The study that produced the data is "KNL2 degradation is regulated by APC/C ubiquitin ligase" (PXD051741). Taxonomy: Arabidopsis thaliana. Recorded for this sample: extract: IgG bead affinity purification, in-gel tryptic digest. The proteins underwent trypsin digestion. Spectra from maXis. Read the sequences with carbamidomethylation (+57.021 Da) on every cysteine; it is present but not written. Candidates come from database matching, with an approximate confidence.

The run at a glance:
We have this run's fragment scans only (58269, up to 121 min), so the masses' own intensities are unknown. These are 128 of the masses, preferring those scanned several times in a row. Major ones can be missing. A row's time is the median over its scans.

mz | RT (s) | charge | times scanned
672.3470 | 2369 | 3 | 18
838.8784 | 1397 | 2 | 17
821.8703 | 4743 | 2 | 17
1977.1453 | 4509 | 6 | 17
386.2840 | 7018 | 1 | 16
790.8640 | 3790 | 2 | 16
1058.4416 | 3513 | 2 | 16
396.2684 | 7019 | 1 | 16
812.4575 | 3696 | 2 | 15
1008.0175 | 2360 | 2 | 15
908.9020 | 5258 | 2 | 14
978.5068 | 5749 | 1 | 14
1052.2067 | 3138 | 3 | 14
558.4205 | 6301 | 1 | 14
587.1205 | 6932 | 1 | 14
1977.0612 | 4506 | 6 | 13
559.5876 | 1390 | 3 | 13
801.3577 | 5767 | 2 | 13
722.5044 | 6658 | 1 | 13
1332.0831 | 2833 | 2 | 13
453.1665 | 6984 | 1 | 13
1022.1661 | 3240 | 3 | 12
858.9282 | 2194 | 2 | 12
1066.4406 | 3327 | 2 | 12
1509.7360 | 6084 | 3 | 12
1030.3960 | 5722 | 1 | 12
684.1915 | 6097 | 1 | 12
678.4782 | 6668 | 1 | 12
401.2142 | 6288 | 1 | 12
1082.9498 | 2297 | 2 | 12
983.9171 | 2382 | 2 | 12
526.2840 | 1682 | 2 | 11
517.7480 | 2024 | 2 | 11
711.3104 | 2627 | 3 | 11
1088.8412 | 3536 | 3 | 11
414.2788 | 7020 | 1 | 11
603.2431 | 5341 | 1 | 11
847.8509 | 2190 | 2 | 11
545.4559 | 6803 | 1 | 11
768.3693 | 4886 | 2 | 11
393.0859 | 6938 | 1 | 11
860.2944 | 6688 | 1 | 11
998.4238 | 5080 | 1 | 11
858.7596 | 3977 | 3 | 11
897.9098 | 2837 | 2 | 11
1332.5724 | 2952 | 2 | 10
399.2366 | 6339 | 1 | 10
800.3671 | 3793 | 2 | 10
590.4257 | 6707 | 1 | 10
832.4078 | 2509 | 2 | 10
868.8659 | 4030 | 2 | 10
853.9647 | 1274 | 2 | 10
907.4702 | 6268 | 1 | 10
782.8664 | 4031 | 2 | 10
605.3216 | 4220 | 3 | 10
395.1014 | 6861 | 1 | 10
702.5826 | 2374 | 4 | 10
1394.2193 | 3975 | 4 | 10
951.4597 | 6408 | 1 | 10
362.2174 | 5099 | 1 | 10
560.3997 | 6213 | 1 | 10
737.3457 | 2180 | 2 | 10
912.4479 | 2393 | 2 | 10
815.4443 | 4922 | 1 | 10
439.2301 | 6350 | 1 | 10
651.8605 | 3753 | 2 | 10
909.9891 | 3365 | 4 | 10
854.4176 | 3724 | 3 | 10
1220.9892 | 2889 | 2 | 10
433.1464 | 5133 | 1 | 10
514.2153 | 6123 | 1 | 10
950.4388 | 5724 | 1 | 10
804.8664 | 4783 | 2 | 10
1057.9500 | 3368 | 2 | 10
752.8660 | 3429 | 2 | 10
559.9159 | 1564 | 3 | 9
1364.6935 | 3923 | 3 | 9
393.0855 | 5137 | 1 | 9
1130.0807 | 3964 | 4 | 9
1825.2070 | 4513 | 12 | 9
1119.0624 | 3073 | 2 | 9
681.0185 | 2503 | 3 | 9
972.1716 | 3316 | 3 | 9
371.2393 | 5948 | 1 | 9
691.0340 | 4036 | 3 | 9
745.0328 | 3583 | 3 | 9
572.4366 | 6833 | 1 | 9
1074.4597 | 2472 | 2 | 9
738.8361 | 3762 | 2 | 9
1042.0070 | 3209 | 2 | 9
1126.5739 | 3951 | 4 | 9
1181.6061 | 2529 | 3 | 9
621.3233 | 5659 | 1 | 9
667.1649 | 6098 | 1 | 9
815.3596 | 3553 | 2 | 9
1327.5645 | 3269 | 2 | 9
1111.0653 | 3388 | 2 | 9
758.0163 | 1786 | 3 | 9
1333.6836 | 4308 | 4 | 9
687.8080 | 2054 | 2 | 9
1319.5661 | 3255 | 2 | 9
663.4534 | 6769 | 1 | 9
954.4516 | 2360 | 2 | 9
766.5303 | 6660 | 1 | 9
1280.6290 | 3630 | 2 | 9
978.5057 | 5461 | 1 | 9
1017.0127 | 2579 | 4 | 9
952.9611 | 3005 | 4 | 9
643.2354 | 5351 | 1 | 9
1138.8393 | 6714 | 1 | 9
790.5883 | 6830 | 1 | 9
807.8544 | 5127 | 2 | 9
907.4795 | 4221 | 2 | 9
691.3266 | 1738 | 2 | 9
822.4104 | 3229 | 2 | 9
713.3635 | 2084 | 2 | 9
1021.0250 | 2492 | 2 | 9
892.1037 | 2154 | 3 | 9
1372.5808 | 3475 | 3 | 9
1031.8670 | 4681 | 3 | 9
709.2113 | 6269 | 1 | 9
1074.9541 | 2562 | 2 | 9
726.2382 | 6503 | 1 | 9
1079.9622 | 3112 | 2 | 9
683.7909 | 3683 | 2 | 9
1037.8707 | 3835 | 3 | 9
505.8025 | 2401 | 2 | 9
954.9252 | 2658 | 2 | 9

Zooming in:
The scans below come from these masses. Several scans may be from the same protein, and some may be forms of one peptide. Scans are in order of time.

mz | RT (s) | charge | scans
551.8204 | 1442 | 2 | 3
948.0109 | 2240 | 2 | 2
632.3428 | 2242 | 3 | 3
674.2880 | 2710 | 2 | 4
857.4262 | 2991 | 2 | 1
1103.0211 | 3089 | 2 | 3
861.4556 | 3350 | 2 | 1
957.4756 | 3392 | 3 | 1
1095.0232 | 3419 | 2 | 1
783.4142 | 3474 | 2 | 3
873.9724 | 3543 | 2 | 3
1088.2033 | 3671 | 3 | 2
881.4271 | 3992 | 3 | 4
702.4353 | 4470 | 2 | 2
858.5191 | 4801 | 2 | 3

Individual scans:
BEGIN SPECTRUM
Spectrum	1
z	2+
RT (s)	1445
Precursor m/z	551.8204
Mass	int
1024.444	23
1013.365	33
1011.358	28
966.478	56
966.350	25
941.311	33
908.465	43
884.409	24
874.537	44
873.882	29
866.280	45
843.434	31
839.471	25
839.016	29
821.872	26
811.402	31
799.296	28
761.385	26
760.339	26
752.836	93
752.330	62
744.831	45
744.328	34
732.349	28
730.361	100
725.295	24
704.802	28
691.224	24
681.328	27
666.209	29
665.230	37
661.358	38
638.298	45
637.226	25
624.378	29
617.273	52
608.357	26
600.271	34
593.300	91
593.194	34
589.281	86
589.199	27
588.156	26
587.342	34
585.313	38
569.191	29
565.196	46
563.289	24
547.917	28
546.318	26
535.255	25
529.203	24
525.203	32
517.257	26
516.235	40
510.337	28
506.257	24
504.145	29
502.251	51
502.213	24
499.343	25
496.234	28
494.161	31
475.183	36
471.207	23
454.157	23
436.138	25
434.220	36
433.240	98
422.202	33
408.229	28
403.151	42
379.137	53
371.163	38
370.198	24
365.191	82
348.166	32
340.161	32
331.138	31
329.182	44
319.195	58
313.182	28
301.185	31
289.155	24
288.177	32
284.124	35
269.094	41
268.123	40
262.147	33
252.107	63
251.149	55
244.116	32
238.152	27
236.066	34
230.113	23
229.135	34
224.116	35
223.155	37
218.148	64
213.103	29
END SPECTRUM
Annotation:
- y4, 510.34
- y5, 624.38
- b5, 593.30
- b6, 730.36
- b7, 843.43
Peptide matches:
  LDLHNHILK [45%]

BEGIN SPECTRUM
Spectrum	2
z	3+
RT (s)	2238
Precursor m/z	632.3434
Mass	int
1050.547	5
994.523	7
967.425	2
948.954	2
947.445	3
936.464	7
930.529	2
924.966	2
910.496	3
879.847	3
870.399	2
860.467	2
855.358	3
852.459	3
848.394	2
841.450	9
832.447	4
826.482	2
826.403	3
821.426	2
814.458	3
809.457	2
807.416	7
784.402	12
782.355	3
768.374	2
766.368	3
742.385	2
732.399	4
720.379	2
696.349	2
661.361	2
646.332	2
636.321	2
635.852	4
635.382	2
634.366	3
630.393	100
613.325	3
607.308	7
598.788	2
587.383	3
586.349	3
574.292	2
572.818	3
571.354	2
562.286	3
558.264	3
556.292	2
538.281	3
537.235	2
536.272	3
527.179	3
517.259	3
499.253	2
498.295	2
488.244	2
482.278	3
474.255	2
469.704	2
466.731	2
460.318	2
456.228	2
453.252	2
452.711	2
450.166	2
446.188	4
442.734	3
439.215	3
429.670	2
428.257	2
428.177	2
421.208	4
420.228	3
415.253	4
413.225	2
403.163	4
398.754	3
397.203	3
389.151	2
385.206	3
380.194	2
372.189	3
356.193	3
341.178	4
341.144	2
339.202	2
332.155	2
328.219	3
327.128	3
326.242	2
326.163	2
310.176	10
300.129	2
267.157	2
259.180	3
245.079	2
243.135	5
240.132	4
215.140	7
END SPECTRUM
Annotation:
- y2, 310.18
- y3, 439.22
- y4, 538.28
- y8, 994.52
- y14(2+), 784.40
- b2, 215.14
- b3, 328.22
- b4, 415.25
- y3-H2O, 421.21
- y8-CH4SO, 930.53
- y15-NH3(2+), 832.45
- b9-NH3(2+), 442.73
- b14-NH3(2+), 720.38
Peptide matches:
  TIISGTAEKPM[Oxidation]IVVEYK [80%]

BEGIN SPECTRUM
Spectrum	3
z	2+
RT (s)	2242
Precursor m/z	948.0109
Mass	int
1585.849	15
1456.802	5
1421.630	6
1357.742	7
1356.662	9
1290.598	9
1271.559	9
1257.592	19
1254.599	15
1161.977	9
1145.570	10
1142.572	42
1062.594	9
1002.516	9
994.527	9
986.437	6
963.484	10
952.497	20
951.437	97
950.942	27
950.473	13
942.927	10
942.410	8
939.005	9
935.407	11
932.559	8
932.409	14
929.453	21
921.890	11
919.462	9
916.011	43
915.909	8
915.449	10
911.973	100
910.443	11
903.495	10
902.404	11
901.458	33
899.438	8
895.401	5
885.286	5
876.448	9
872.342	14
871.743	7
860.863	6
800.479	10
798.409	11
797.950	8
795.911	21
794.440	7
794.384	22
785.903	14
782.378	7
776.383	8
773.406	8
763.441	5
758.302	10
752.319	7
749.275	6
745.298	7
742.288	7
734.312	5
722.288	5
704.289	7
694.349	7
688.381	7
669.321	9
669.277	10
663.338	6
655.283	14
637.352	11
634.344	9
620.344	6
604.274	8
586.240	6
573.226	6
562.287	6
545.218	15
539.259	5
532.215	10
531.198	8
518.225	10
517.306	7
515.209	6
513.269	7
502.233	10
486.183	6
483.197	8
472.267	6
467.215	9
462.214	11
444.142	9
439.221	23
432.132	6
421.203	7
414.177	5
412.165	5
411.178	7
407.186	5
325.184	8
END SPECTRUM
Annotation:
- y3, 439.22
- y5, 637.35
- y8, 994.53
- b8, 773.41
- b11, 1145.57
- b13, 1357.74
- b14, 1456.80
- b15, 1585.85
- y3-H2O, 421.20
- precursor-CH4SO(2+), 916.01
- precursor-H2O(2+), 939.01
Peptide matches:
  TIISGTAEKPM[Oxidation]IVVEYK [50%]

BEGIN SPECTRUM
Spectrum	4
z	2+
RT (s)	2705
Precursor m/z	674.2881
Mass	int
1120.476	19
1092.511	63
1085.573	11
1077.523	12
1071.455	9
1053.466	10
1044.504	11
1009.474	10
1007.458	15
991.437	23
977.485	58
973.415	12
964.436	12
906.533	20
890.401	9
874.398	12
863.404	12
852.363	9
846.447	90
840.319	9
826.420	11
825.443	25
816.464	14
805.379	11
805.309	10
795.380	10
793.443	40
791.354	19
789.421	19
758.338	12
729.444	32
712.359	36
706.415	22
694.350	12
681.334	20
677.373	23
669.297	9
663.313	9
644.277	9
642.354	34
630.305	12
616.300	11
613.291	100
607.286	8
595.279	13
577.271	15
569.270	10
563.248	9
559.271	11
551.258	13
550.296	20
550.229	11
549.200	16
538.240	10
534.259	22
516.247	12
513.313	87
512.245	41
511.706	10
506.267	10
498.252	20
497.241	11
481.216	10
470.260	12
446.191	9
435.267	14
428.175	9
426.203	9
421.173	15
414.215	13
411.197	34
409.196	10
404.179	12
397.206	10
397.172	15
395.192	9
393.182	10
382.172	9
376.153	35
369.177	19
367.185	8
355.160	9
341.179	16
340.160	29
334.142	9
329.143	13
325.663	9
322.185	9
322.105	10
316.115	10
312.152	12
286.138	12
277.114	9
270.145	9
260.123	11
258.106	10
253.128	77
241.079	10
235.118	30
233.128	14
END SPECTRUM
Annotation:
- y2, 322.19
- y3, 435.27
- y4, 550.30
- y5, 681.33
- y6, 795.38
- y8, 1071.46
- b2, 277.11
- y8-CH4SO, 1007.46
Peptide matches:
  FEEM[Oxidation]NMDLFR [90%]

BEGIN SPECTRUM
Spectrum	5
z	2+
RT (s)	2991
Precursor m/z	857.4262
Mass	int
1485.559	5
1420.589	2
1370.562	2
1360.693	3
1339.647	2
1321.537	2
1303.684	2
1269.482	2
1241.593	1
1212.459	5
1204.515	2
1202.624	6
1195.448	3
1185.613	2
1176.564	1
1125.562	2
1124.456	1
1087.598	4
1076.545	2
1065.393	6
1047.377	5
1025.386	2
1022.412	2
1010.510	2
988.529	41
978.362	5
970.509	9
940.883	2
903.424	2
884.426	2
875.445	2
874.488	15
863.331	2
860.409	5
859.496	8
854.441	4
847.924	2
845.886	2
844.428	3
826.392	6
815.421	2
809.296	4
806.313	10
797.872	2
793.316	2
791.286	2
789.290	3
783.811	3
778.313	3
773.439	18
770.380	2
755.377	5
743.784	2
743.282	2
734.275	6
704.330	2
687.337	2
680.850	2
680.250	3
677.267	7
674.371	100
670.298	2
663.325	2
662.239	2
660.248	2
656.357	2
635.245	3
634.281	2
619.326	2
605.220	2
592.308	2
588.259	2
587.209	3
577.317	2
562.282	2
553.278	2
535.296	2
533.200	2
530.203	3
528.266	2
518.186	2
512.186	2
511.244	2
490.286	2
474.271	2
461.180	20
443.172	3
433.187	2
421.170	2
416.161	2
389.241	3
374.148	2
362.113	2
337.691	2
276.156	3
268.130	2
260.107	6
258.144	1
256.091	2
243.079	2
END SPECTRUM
Annotation:
- y4, 535.30
- y5, 592.31
- y6, 755.38
- y7, 854.44
- y10, 1125.56
- y12, 1339.65
- b5, 474.27
- b7, 704.33
- b9, 860.41
Peptide matches:
  LGGFVDDGVVYGQLM[Oxidation]K [90%]

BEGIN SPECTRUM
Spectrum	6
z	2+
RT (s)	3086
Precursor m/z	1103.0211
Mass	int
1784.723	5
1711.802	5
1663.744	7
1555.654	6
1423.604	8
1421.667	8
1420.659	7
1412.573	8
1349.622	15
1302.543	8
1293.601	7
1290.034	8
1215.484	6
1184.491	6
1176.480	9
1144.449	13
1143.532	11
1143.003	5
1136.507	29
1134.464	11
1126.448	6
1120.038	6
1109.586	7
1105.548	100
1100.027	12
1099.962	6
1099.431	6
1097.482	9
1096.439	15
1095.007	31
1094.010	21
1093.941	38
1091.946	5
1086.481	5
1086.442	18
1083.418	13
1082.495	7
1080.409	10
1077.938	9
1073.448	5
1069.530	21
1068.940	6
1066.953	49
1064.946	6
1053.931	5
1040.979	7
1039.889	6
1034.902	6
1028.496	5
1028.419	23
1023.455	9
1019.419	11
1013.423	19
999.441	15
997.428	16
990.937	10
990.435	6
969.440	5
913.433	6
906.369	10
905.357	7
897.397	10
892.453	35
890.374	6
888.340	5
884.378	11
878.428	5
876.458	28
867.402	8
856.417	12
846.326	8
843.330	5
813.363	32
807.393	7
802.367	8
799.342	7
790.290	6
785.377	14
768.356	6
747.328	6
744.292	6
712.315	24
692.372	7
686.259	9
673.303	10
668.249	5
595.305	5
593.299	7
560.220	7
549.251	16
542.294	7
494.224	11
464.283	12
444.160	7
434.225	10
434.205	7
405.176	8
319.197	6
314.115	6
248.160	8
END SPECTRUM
Annotation:
- y4, 494.22
- y5, 593.30
- y6, 692.37
- y7, 807.39
- y8, 878.43
- y10, 1136.51
- y13, 1349.62
- y14, 1420.66
- y16, 1663.74
- b4, 542.29
- b6, 785.38
- b7, 856.42
- b8, 913.43
- b10, 1069.53
- b16, 1711.80
- y9-NH3, 990.44
- b6-NH3, 768.36
- precursor-H2O(2+), 1094.01
- y14 13C, 1421.67
Peptide matches:
  LLWENEAGGVEEADVVEM[Oxidation]AK [99%]

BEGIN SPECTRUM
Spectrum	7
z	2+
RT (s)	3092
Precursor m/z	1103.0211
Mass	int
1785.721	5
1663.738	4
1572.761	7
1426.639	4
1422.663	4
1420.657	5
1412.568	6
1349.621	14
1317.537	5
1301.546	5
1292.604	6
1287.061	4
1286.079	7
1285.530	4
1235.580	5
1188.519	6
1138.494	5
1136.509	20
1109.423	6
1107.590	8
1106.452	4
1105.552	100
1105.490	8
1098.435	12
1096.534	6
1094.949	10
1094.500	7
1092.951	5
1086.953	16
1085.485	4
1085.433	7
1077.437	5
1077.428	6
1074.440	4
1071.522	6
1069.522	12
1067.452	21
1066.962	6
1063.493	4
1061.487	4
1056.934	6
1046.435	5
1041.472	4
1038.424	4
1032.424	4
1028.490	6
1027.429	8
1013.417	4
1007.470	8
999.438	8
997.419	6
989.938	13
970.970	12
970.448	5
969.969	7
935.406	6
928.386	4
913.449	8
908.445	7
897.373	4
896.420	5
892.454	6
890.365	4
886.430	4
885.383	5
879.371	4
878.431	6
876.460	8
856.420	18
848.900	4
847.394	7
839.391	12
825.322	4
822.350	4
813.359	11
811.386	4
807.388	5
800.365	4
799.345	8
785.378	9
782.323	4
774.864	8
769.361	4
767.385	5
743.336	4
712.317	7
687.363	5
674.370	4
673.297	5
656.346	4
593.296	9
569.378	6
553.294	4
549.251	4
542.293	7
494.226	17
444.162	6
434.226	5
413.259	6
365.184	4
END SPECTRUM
The same precursor as scan 6 and at about the same time. Recurring here: scan 6's y4, y5, y7, y8, y10, y13, y14 and y16.
Annotation:
- y3, 365.18
- y4, 494.23
- y5, 593.30
- y7, 807.39
- y8, 878.43
- y9, 1007.47
- y10, 1136.51
- y11, 1235.58
- y12, 1292.60
- y13, 1349.62
- y14, 1420.66
- y16, 1663.74
- y18(2+), 989.94
- b3, 413.26
- b4, 542.29
- b5, 656.35
- b6, 785.38
- b7, 856.42
- b8, 913.45
- b9, 970.45
- b10, 1069.52
- b7-NH3, 839.39
- b8-NH3, 896.42
- precursor-NH3(2+), 1094.50
Peptide matches:
  LLWENEAGGVEEADVVEM[Oxidation]AK [99%]

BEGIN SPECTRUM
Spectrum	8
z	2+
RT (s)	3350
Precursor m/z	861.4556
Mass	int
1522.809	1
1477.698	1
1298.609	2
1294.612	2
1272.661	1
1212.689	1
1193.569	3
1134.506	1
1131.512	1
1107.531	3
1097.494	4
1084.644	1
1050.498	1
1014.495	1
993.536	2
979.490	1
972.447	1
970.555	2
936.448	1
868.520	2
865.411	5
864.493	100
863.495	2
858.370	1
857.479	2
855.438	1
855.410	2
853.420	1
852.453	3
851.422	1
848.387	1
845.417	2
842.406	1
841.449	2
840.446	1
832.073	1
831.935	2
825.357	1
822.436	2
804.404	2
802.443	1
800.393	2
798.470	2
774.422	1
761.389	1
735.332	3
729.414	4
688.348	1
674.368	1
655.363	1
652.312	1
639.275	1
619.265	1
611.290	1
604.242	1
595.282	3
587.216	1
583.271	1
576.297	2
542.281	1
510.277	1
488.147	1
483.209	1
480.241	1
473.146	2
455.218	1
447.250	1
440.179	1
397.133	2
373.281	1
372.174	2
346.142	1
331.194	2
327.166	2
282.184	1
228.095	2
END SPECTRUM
Annotation:
- y3, 331.19
- y7, 729.41
- y8, 857.48
- y9, 970.56
- y11, 1212.69
- y13, 1522.81
- b5, 639.28
- y8-NH3, 840.45
- b3-NH3, 346.14
- b6-NH3, 735.33
- b11-H2O, 1272.66
- precursor-H2O(2+), 852.45
Peptide matches:
  QAYFELLQPSLTPSK [90%]

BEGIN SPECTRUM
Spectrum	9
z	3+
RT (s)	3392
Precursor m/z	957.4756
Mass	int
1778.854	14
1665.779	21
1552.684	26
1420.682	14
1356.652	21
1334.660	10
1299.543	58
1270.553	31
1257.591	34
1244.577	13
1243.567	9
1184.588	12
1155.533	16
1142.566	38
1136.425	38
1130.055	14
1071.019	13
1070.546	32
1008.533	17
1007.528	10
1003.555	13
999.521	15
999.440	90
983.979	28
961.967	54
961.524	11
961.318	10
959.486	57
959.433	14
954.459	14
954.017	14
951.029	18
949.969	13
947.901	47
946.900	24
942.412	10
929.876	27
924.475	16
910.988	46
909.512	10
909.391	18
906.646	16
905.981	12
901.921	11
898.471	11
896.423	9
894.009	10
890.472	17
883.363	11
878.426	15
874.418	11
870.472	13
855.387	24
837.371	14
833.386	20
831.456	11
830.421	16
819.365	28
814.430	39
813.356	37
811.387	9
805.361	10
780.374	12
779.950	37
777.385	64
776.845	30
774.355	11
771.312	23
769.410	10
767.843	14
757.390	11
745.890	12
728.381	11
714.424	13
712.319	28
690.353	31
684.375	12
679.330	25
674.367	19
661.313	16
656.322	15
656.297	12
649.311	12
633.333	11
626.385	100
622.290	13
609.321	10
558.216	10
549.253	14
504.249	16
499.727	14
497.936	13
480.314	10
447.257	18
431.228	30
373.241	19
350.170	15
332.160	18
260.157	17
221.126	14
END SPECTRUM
Annotation: none made
Peptide matches: unknown

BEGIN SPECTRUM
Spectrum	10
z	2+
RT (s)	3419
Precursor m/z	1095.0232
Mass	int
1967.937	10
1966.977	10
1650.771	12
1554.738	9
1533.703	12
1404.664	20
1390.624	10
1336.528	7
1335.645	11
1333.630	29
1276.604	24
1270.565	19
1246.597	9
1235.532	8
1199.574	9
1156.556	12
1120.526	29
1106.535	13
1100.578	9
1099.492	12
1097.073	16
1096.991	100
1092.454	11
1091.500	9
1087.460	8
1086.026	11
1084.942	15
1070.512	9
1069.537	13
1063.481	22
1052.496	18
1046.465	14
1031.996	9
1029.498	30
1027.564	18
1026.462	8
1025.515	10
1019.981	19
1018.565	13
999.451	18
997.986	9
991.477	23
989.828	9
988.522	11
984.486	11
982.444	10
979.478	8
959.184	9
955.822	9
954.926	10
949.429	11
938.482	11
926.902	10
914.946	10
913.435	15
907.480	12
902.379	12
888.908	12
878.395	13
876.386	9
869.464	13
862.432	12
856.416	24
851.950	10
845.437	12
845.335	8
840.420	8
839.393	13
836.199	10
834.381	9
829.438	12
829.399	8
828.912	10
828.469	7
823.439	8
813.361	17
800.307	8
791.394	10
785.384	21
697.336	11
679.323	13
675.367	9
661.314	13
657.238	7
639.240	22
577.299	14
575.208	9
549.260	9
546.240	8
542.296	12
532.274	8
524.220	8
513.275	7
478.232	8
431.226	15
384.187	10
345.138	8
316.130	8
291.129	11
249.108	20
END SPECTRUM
Relative to scan 6, this peptide measures about 16.00 Da lighter. Shared peaks include that scan's b4, b6, b7, b8 and b10. Moved by the same mass: scan 6's y4 to 478.23, y5 to 577.30, y7 to 791.39, y8 to 862.43, y10 to 1120.53.
Annotation:
- y4, 478.23
- y5, 577.30
- y7, 791.39
- y8, 862.43
- y9, 991.48
- y10, 1120.53
- y12, 1276.60
- y13, 1333.63
- y14, 1404.66
- y15, 1533.70
- y17(2+), 888.91
- b4, 542.30
- b6, 785.38
- b7, 856.42
- b8, 913.44
- b10, 1069.54
- b7-NH3, 839.39
- b10-NH3, 1052.50
- precursor-H2O(2+), 1086.03
Peptide matches:
  LLWENEAGGVEEADVVEMAK [99%]

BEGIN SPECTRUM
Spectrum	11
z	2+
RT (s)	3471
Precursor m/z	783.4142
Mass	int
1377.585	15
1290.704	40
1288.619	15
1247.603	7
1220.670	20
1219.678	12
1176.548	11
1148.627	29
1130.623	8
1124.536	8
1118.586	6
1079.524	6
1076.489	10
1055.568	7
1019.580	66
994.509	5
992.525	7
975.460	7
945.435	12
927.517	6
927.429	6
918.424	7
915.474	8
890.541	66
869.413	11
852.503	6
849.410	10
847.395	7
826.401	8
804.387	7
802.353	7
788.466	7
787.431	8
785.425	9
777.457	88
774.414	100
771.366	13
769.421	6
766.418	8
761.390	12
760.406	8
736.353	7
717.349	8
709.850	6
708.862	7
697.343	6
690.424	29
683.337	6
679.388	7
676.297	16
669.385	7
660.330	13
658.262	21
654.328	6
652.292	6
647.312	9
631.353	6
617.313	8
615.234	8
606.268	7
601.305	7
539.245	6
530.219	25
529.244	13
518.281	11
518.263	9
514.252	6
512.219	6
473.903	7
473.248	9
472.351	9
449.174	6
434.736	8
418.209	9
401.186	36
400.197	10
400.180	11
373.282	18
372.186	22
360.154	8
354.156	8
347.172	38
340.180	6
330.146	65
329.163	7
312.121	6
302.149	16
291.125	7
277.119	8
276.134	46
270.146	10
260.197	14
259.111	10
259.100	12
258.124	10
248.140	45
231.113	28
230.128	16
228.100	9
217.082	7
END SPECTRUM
Annotation:
- y2, 260.20
- y3, 373.28
- y4, 472.35
- y6, 690.42
- y7, 777.46
- y8, 890.54
- y9, 1019.58
- y10, 1148.63
- y11, 1219.68
- y12, 1290.70
- b2, 276.13
- b3, 347.17
- b4, 418.21
- b6, 676.30
- y10-H2O, 1130.62
- b2-H2O, 258.12
- b2-NH3, 259.11
- b3-H2O, 329.16
- b3-NH3, 330.15
- b4-H2O, 400.20
- b4-NH3, 401.19
- b5-H2O, 529.24
- b5-NH3, 530.22
- b7-H2O, 771.37
- b9-H2O, 945.44
- b12-H2O, 1288.62
- a2, 248.14
- precursor-H2O(2+), 774.41
Peptide matches:
  QFAAEEISSMVLIK [99%]

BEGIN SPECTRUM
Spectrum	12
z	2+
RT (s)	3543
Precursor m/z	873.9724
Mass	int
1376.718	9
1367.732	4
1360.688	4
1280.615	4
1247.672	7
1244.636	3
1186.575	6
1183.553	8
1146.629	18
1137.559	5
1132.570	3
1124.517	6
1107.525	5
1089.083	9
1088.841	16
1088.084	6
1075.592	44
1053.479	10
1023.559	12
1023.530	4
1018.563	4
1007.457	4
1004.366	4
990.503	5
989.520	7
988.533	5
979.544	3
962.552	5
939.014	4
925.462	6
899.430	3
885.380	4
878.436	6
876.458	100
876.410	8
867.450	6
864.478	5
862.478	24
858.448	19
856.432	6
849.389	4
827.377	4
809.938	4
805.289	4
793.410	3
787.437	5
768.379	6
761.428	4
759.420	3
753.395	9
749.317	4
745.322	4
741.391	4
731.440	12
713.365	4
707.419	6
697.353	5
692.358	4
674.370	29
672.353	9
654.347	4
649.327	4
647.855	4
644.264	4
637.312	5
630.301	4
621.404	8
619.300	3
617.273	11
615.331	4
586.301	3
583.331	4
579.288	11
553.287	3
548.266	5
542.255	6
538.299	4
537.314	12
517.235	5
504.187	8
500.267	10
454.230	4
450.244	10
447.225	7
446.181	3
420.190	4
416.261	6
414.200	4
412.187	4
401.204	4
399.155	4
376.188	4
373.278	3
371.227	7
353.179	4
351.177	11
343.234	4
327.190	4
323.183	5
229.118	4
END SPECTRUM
Annotation:
- y3, 416.26
- y6, 731.44
- y7, 862.48
- y9, 1018.56
- y10, 1075.59
- y10(2+), 538.30
- y11, 1146.63
- y12, 1247.67
- y13, 1376.72
- b4, 371.23
- b5, 500.27
- b7, 672.35
- y12-H2O(2+), 615.33
- b7-H2O, 654.35
- b9-H2O, 768.38
- b10-H2O, 867.45
- a4, 343.23
- internal GLET, 401.20
- internal MTTL, 447.23
Peptide matches:
  SLGLETAGGVMTTLIQR [99%]

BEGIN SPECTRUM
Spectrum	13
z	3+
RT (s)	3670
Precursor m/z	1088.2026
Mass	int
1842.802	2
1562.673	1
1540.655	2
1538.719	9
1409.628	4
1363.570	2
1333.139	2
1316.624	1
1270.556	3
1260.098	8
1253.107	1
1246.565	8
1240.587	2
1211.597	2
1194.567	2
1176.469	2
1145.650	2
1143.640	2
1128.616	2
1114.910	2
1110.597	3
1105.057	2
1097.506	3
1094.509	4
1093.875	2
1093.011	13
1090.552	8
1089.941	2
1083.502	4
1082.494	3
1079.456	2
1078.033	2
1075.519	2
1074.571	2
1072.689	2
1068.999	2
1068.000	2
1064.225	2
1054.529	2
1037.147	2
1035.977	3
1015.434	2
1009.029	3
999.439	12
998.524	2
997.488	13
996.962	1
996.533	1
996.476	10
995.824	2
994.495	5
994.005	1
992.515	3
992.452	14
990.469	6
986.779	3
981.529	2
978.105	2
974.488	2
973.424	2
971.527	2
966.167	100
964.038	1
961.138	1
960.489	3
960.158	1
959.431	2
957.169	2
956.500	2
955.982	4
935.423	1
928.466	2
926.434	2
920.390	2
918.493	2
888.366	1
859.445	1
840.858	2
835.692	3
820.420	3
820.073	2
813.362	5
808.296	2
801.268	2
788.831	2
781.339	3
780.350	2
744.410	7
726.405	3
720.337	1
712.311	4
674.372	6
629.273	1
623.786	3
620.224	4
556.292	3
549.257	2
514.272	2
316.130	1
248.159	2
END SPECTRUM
Annotation:
- y6, 720.34
- y12, 1246.57
- y12(2+), 623.79
- y13, 1409.63
- y21(2+), 1068.00
- y24(2+), 1211.60
- y25(2+), 1260.10
- y26(2+), 1316.62
- y31(3+), 1054.53
- b7, 744.41
- b11, 1128.62
- b7-H2O, 726.41
- b11-H2O, 1110.60
Peptide matches:
  TLSSLELPSSLPVASGQSVYPLDGGSSSENQR [60%]

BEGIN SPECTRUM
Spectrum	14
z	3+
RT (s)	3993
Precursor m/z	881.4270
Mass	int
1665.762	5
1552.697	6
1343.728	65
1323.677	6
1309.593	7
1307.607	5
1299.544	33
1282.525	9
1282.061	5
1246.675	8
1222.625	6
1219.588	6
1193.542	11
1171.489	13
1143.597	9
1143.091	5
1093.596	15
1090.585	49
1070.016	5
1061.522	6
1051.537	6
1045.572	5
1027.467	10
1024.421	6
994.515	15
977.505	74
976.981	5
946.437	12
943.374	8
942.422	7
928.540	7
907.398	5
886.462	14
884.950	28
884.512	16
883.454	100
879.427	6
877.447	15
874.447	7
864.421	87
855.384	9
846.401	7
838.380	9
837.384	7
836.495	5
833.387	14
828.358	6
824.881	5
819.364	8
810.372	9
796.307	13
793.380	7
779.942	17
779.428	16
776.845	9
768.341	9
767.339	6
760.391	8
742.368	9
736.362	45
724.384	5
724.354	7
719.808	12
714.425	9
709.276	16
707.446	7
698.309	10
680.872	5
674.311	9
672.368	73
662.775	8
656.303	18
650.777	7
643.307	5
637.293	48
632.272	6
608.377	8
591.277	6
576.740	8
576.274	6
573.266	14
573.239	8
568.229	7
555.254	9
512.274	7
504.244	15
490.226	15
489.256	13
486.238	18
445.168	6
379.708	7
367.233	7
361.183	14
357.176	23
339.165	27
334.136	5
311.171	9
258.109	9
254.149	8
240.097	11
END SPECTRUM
Annotation:
- y3, 361.18
- y4, 490.23
- y5, 637.29
- y6, 736.36
- y7, 864.42
- y8, 977.51
- y8(2+), 489.26
- y9, 1090.59
- y11, 1246.68
- y12, 1343.73
- y12(2+), 672.37
- y19(2+), 1070.02
- b2, 258.11
- b3, 357.18
- b4, 504.24
- b5, 591.28
- b7, 855.38
- b8, 942.42
- b10, 1171.49
- b11, 1299.54
- b14, 1552.70
- b15, 1665.76
- y7-H2O, 846.40
- b2-H2O, 240.10
- b3-H2O, 339.17
- b4-H2O, 486.24
- b5-H2O, 573.27
- b6-H2O, 674.31
- b7-H2O, 837.38
- b11-NH3, 1282.53
- internal PGV, 254.15
- internal PGVL, 367.23
- internal SDNQ, 445.17
- internal PGVLIQ, 608.38
Peptide matches:
  EQVFSTYSDNQPGVLIQVFEGER [99%]

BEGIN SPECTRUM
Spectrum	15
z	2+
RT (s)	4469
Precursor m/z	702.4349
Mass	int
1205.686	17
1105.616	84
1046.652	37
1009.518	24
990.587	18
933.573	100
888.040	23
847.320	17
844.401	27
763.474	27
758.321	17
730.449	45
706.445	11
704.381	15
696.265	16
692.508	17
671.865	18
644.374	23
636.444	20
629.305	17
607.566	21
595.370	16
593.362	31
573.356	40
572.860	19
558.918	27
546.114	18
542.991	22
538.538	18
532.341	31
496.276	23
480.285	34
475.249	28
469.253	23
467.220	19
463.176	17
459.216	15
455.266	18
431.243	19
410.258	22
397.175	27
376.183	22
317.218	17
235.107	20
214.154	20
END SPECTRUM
Annotation:
- y3, 317.22
- y4, 480.29
- y5, 593.36
- y6, 706.45
- y7, 763.47
- y9, 933.57
- y10, 1046.65
Peptide matches:
  FLPLGLGLLYLGK [99%]

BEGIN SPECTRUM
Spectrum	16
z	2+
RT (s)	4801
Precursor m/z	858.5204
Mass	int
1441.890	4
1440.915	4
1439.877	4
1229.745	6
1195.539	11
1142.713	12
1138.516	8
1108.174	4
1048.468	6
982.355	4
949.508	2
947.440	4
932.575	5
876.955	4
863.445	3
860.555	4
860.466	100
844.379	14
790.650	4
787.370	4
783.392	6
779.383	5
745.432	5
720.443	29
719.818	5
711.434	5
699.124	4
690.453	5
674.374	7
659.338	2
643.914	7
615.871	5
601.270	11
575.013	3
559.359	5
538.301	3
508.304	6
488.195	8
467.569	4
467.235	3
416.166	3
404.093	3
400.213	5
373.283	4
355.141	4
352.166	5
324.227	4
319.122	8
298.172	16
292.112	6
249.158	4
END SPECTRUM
Annotation:
- y3, 373.28
- y6, 690.45
- y8, 932.58
- y10, 1142.71
- y11, 1229.75
- y13, 1439.88
- y13(2+), 720.44
- y13-H2O(2+), 711.43
- a2, 249.16
Peptide matches:
  YIPLSPILEGFIILK [90%]

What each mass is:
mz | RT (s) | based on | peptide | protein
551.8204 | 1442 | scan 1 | LDLHNHILK (only a guess) | EMB1796, if the peptide is right
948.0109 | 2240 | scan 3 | TIISGTAEKPM[Oxidation]IVVEYK (uncertain) | HSP70-2, if the peptide is right
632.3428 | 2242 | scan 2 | TIISGTAEKPM[Oxidation]IVVEYK (uncertain) | HSP70-2, if the peptide is right
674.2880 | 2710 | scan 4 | FEEM[Oxidation]NMDLFR | HSP70-2 (or a close relative)
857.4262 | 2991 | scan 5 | LGGFVDDGVVYGQLM[Oxidation]K | EMB1796
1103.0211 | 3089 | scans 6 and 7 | LLWENEAGGVEEADVVEM[Oxidation]AK | EMB1796
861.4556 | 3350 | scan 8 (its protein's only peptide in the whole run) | QAYFELLQPSLTPSK | ERDJ2B (rests on one peptide)
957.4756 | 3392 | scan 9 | unknown | -
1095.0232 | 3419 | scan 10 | LLWENEAGGVEEADVVEMAK | EMB1796
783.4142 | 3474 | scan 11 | QFAAEEISSMVLIK | HSP70-2 (or a close relative)
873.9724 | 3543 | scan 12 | SLGLETAGGVMTTLIQR | HSP70-2
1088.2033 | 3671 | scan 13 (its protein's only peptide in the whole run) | TLSSLELPSSLPVASGQSVYPLDGGSSSENQR (uncertain) | TBC1 domain family member 15 (F4KG91), if the peptide is right (rests on one peptide)
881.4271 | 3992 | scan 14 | EQVFSTYSDNQPGVLIQVFEGER | HSP70-2
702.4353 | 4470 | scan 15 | FLPLGLGLLYLGK | RPN1A (or a close relative)
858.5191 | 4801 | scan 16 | YIPLSPILEGFIILK | RPN1A

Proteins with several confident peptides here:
- Scans 4, 11, 12 and 14: 4 peptides of Heat shock 70 kDa protein 2 (HSP70-2, P22954). These scans cover residues 117-130, 308-317, 406-422 and 431-453 of its 653 residues. 2 of the peptides could also come from a close relative. Scans 2 and 3 may belong here too.
- Scans 5, 6, 7 and 10: 2 peptides of Pentatricopeptide repeat-containing protein At3g49240, mitochondrial (EMB1796, Q9M3A8). These scans cover residues 266-281 and 595-614 of its 629 residues. Scan 1 may belong here too.
- Scans 15 and 16: 2 peptides of 26S proteasome non-ATPase regulatory subunit 2 homolog A (RPN1A, Q9SIV2). These scans cover residues 562-574 and 869-883 of its 891 residues. 1 of the peptides could also come from a close relative.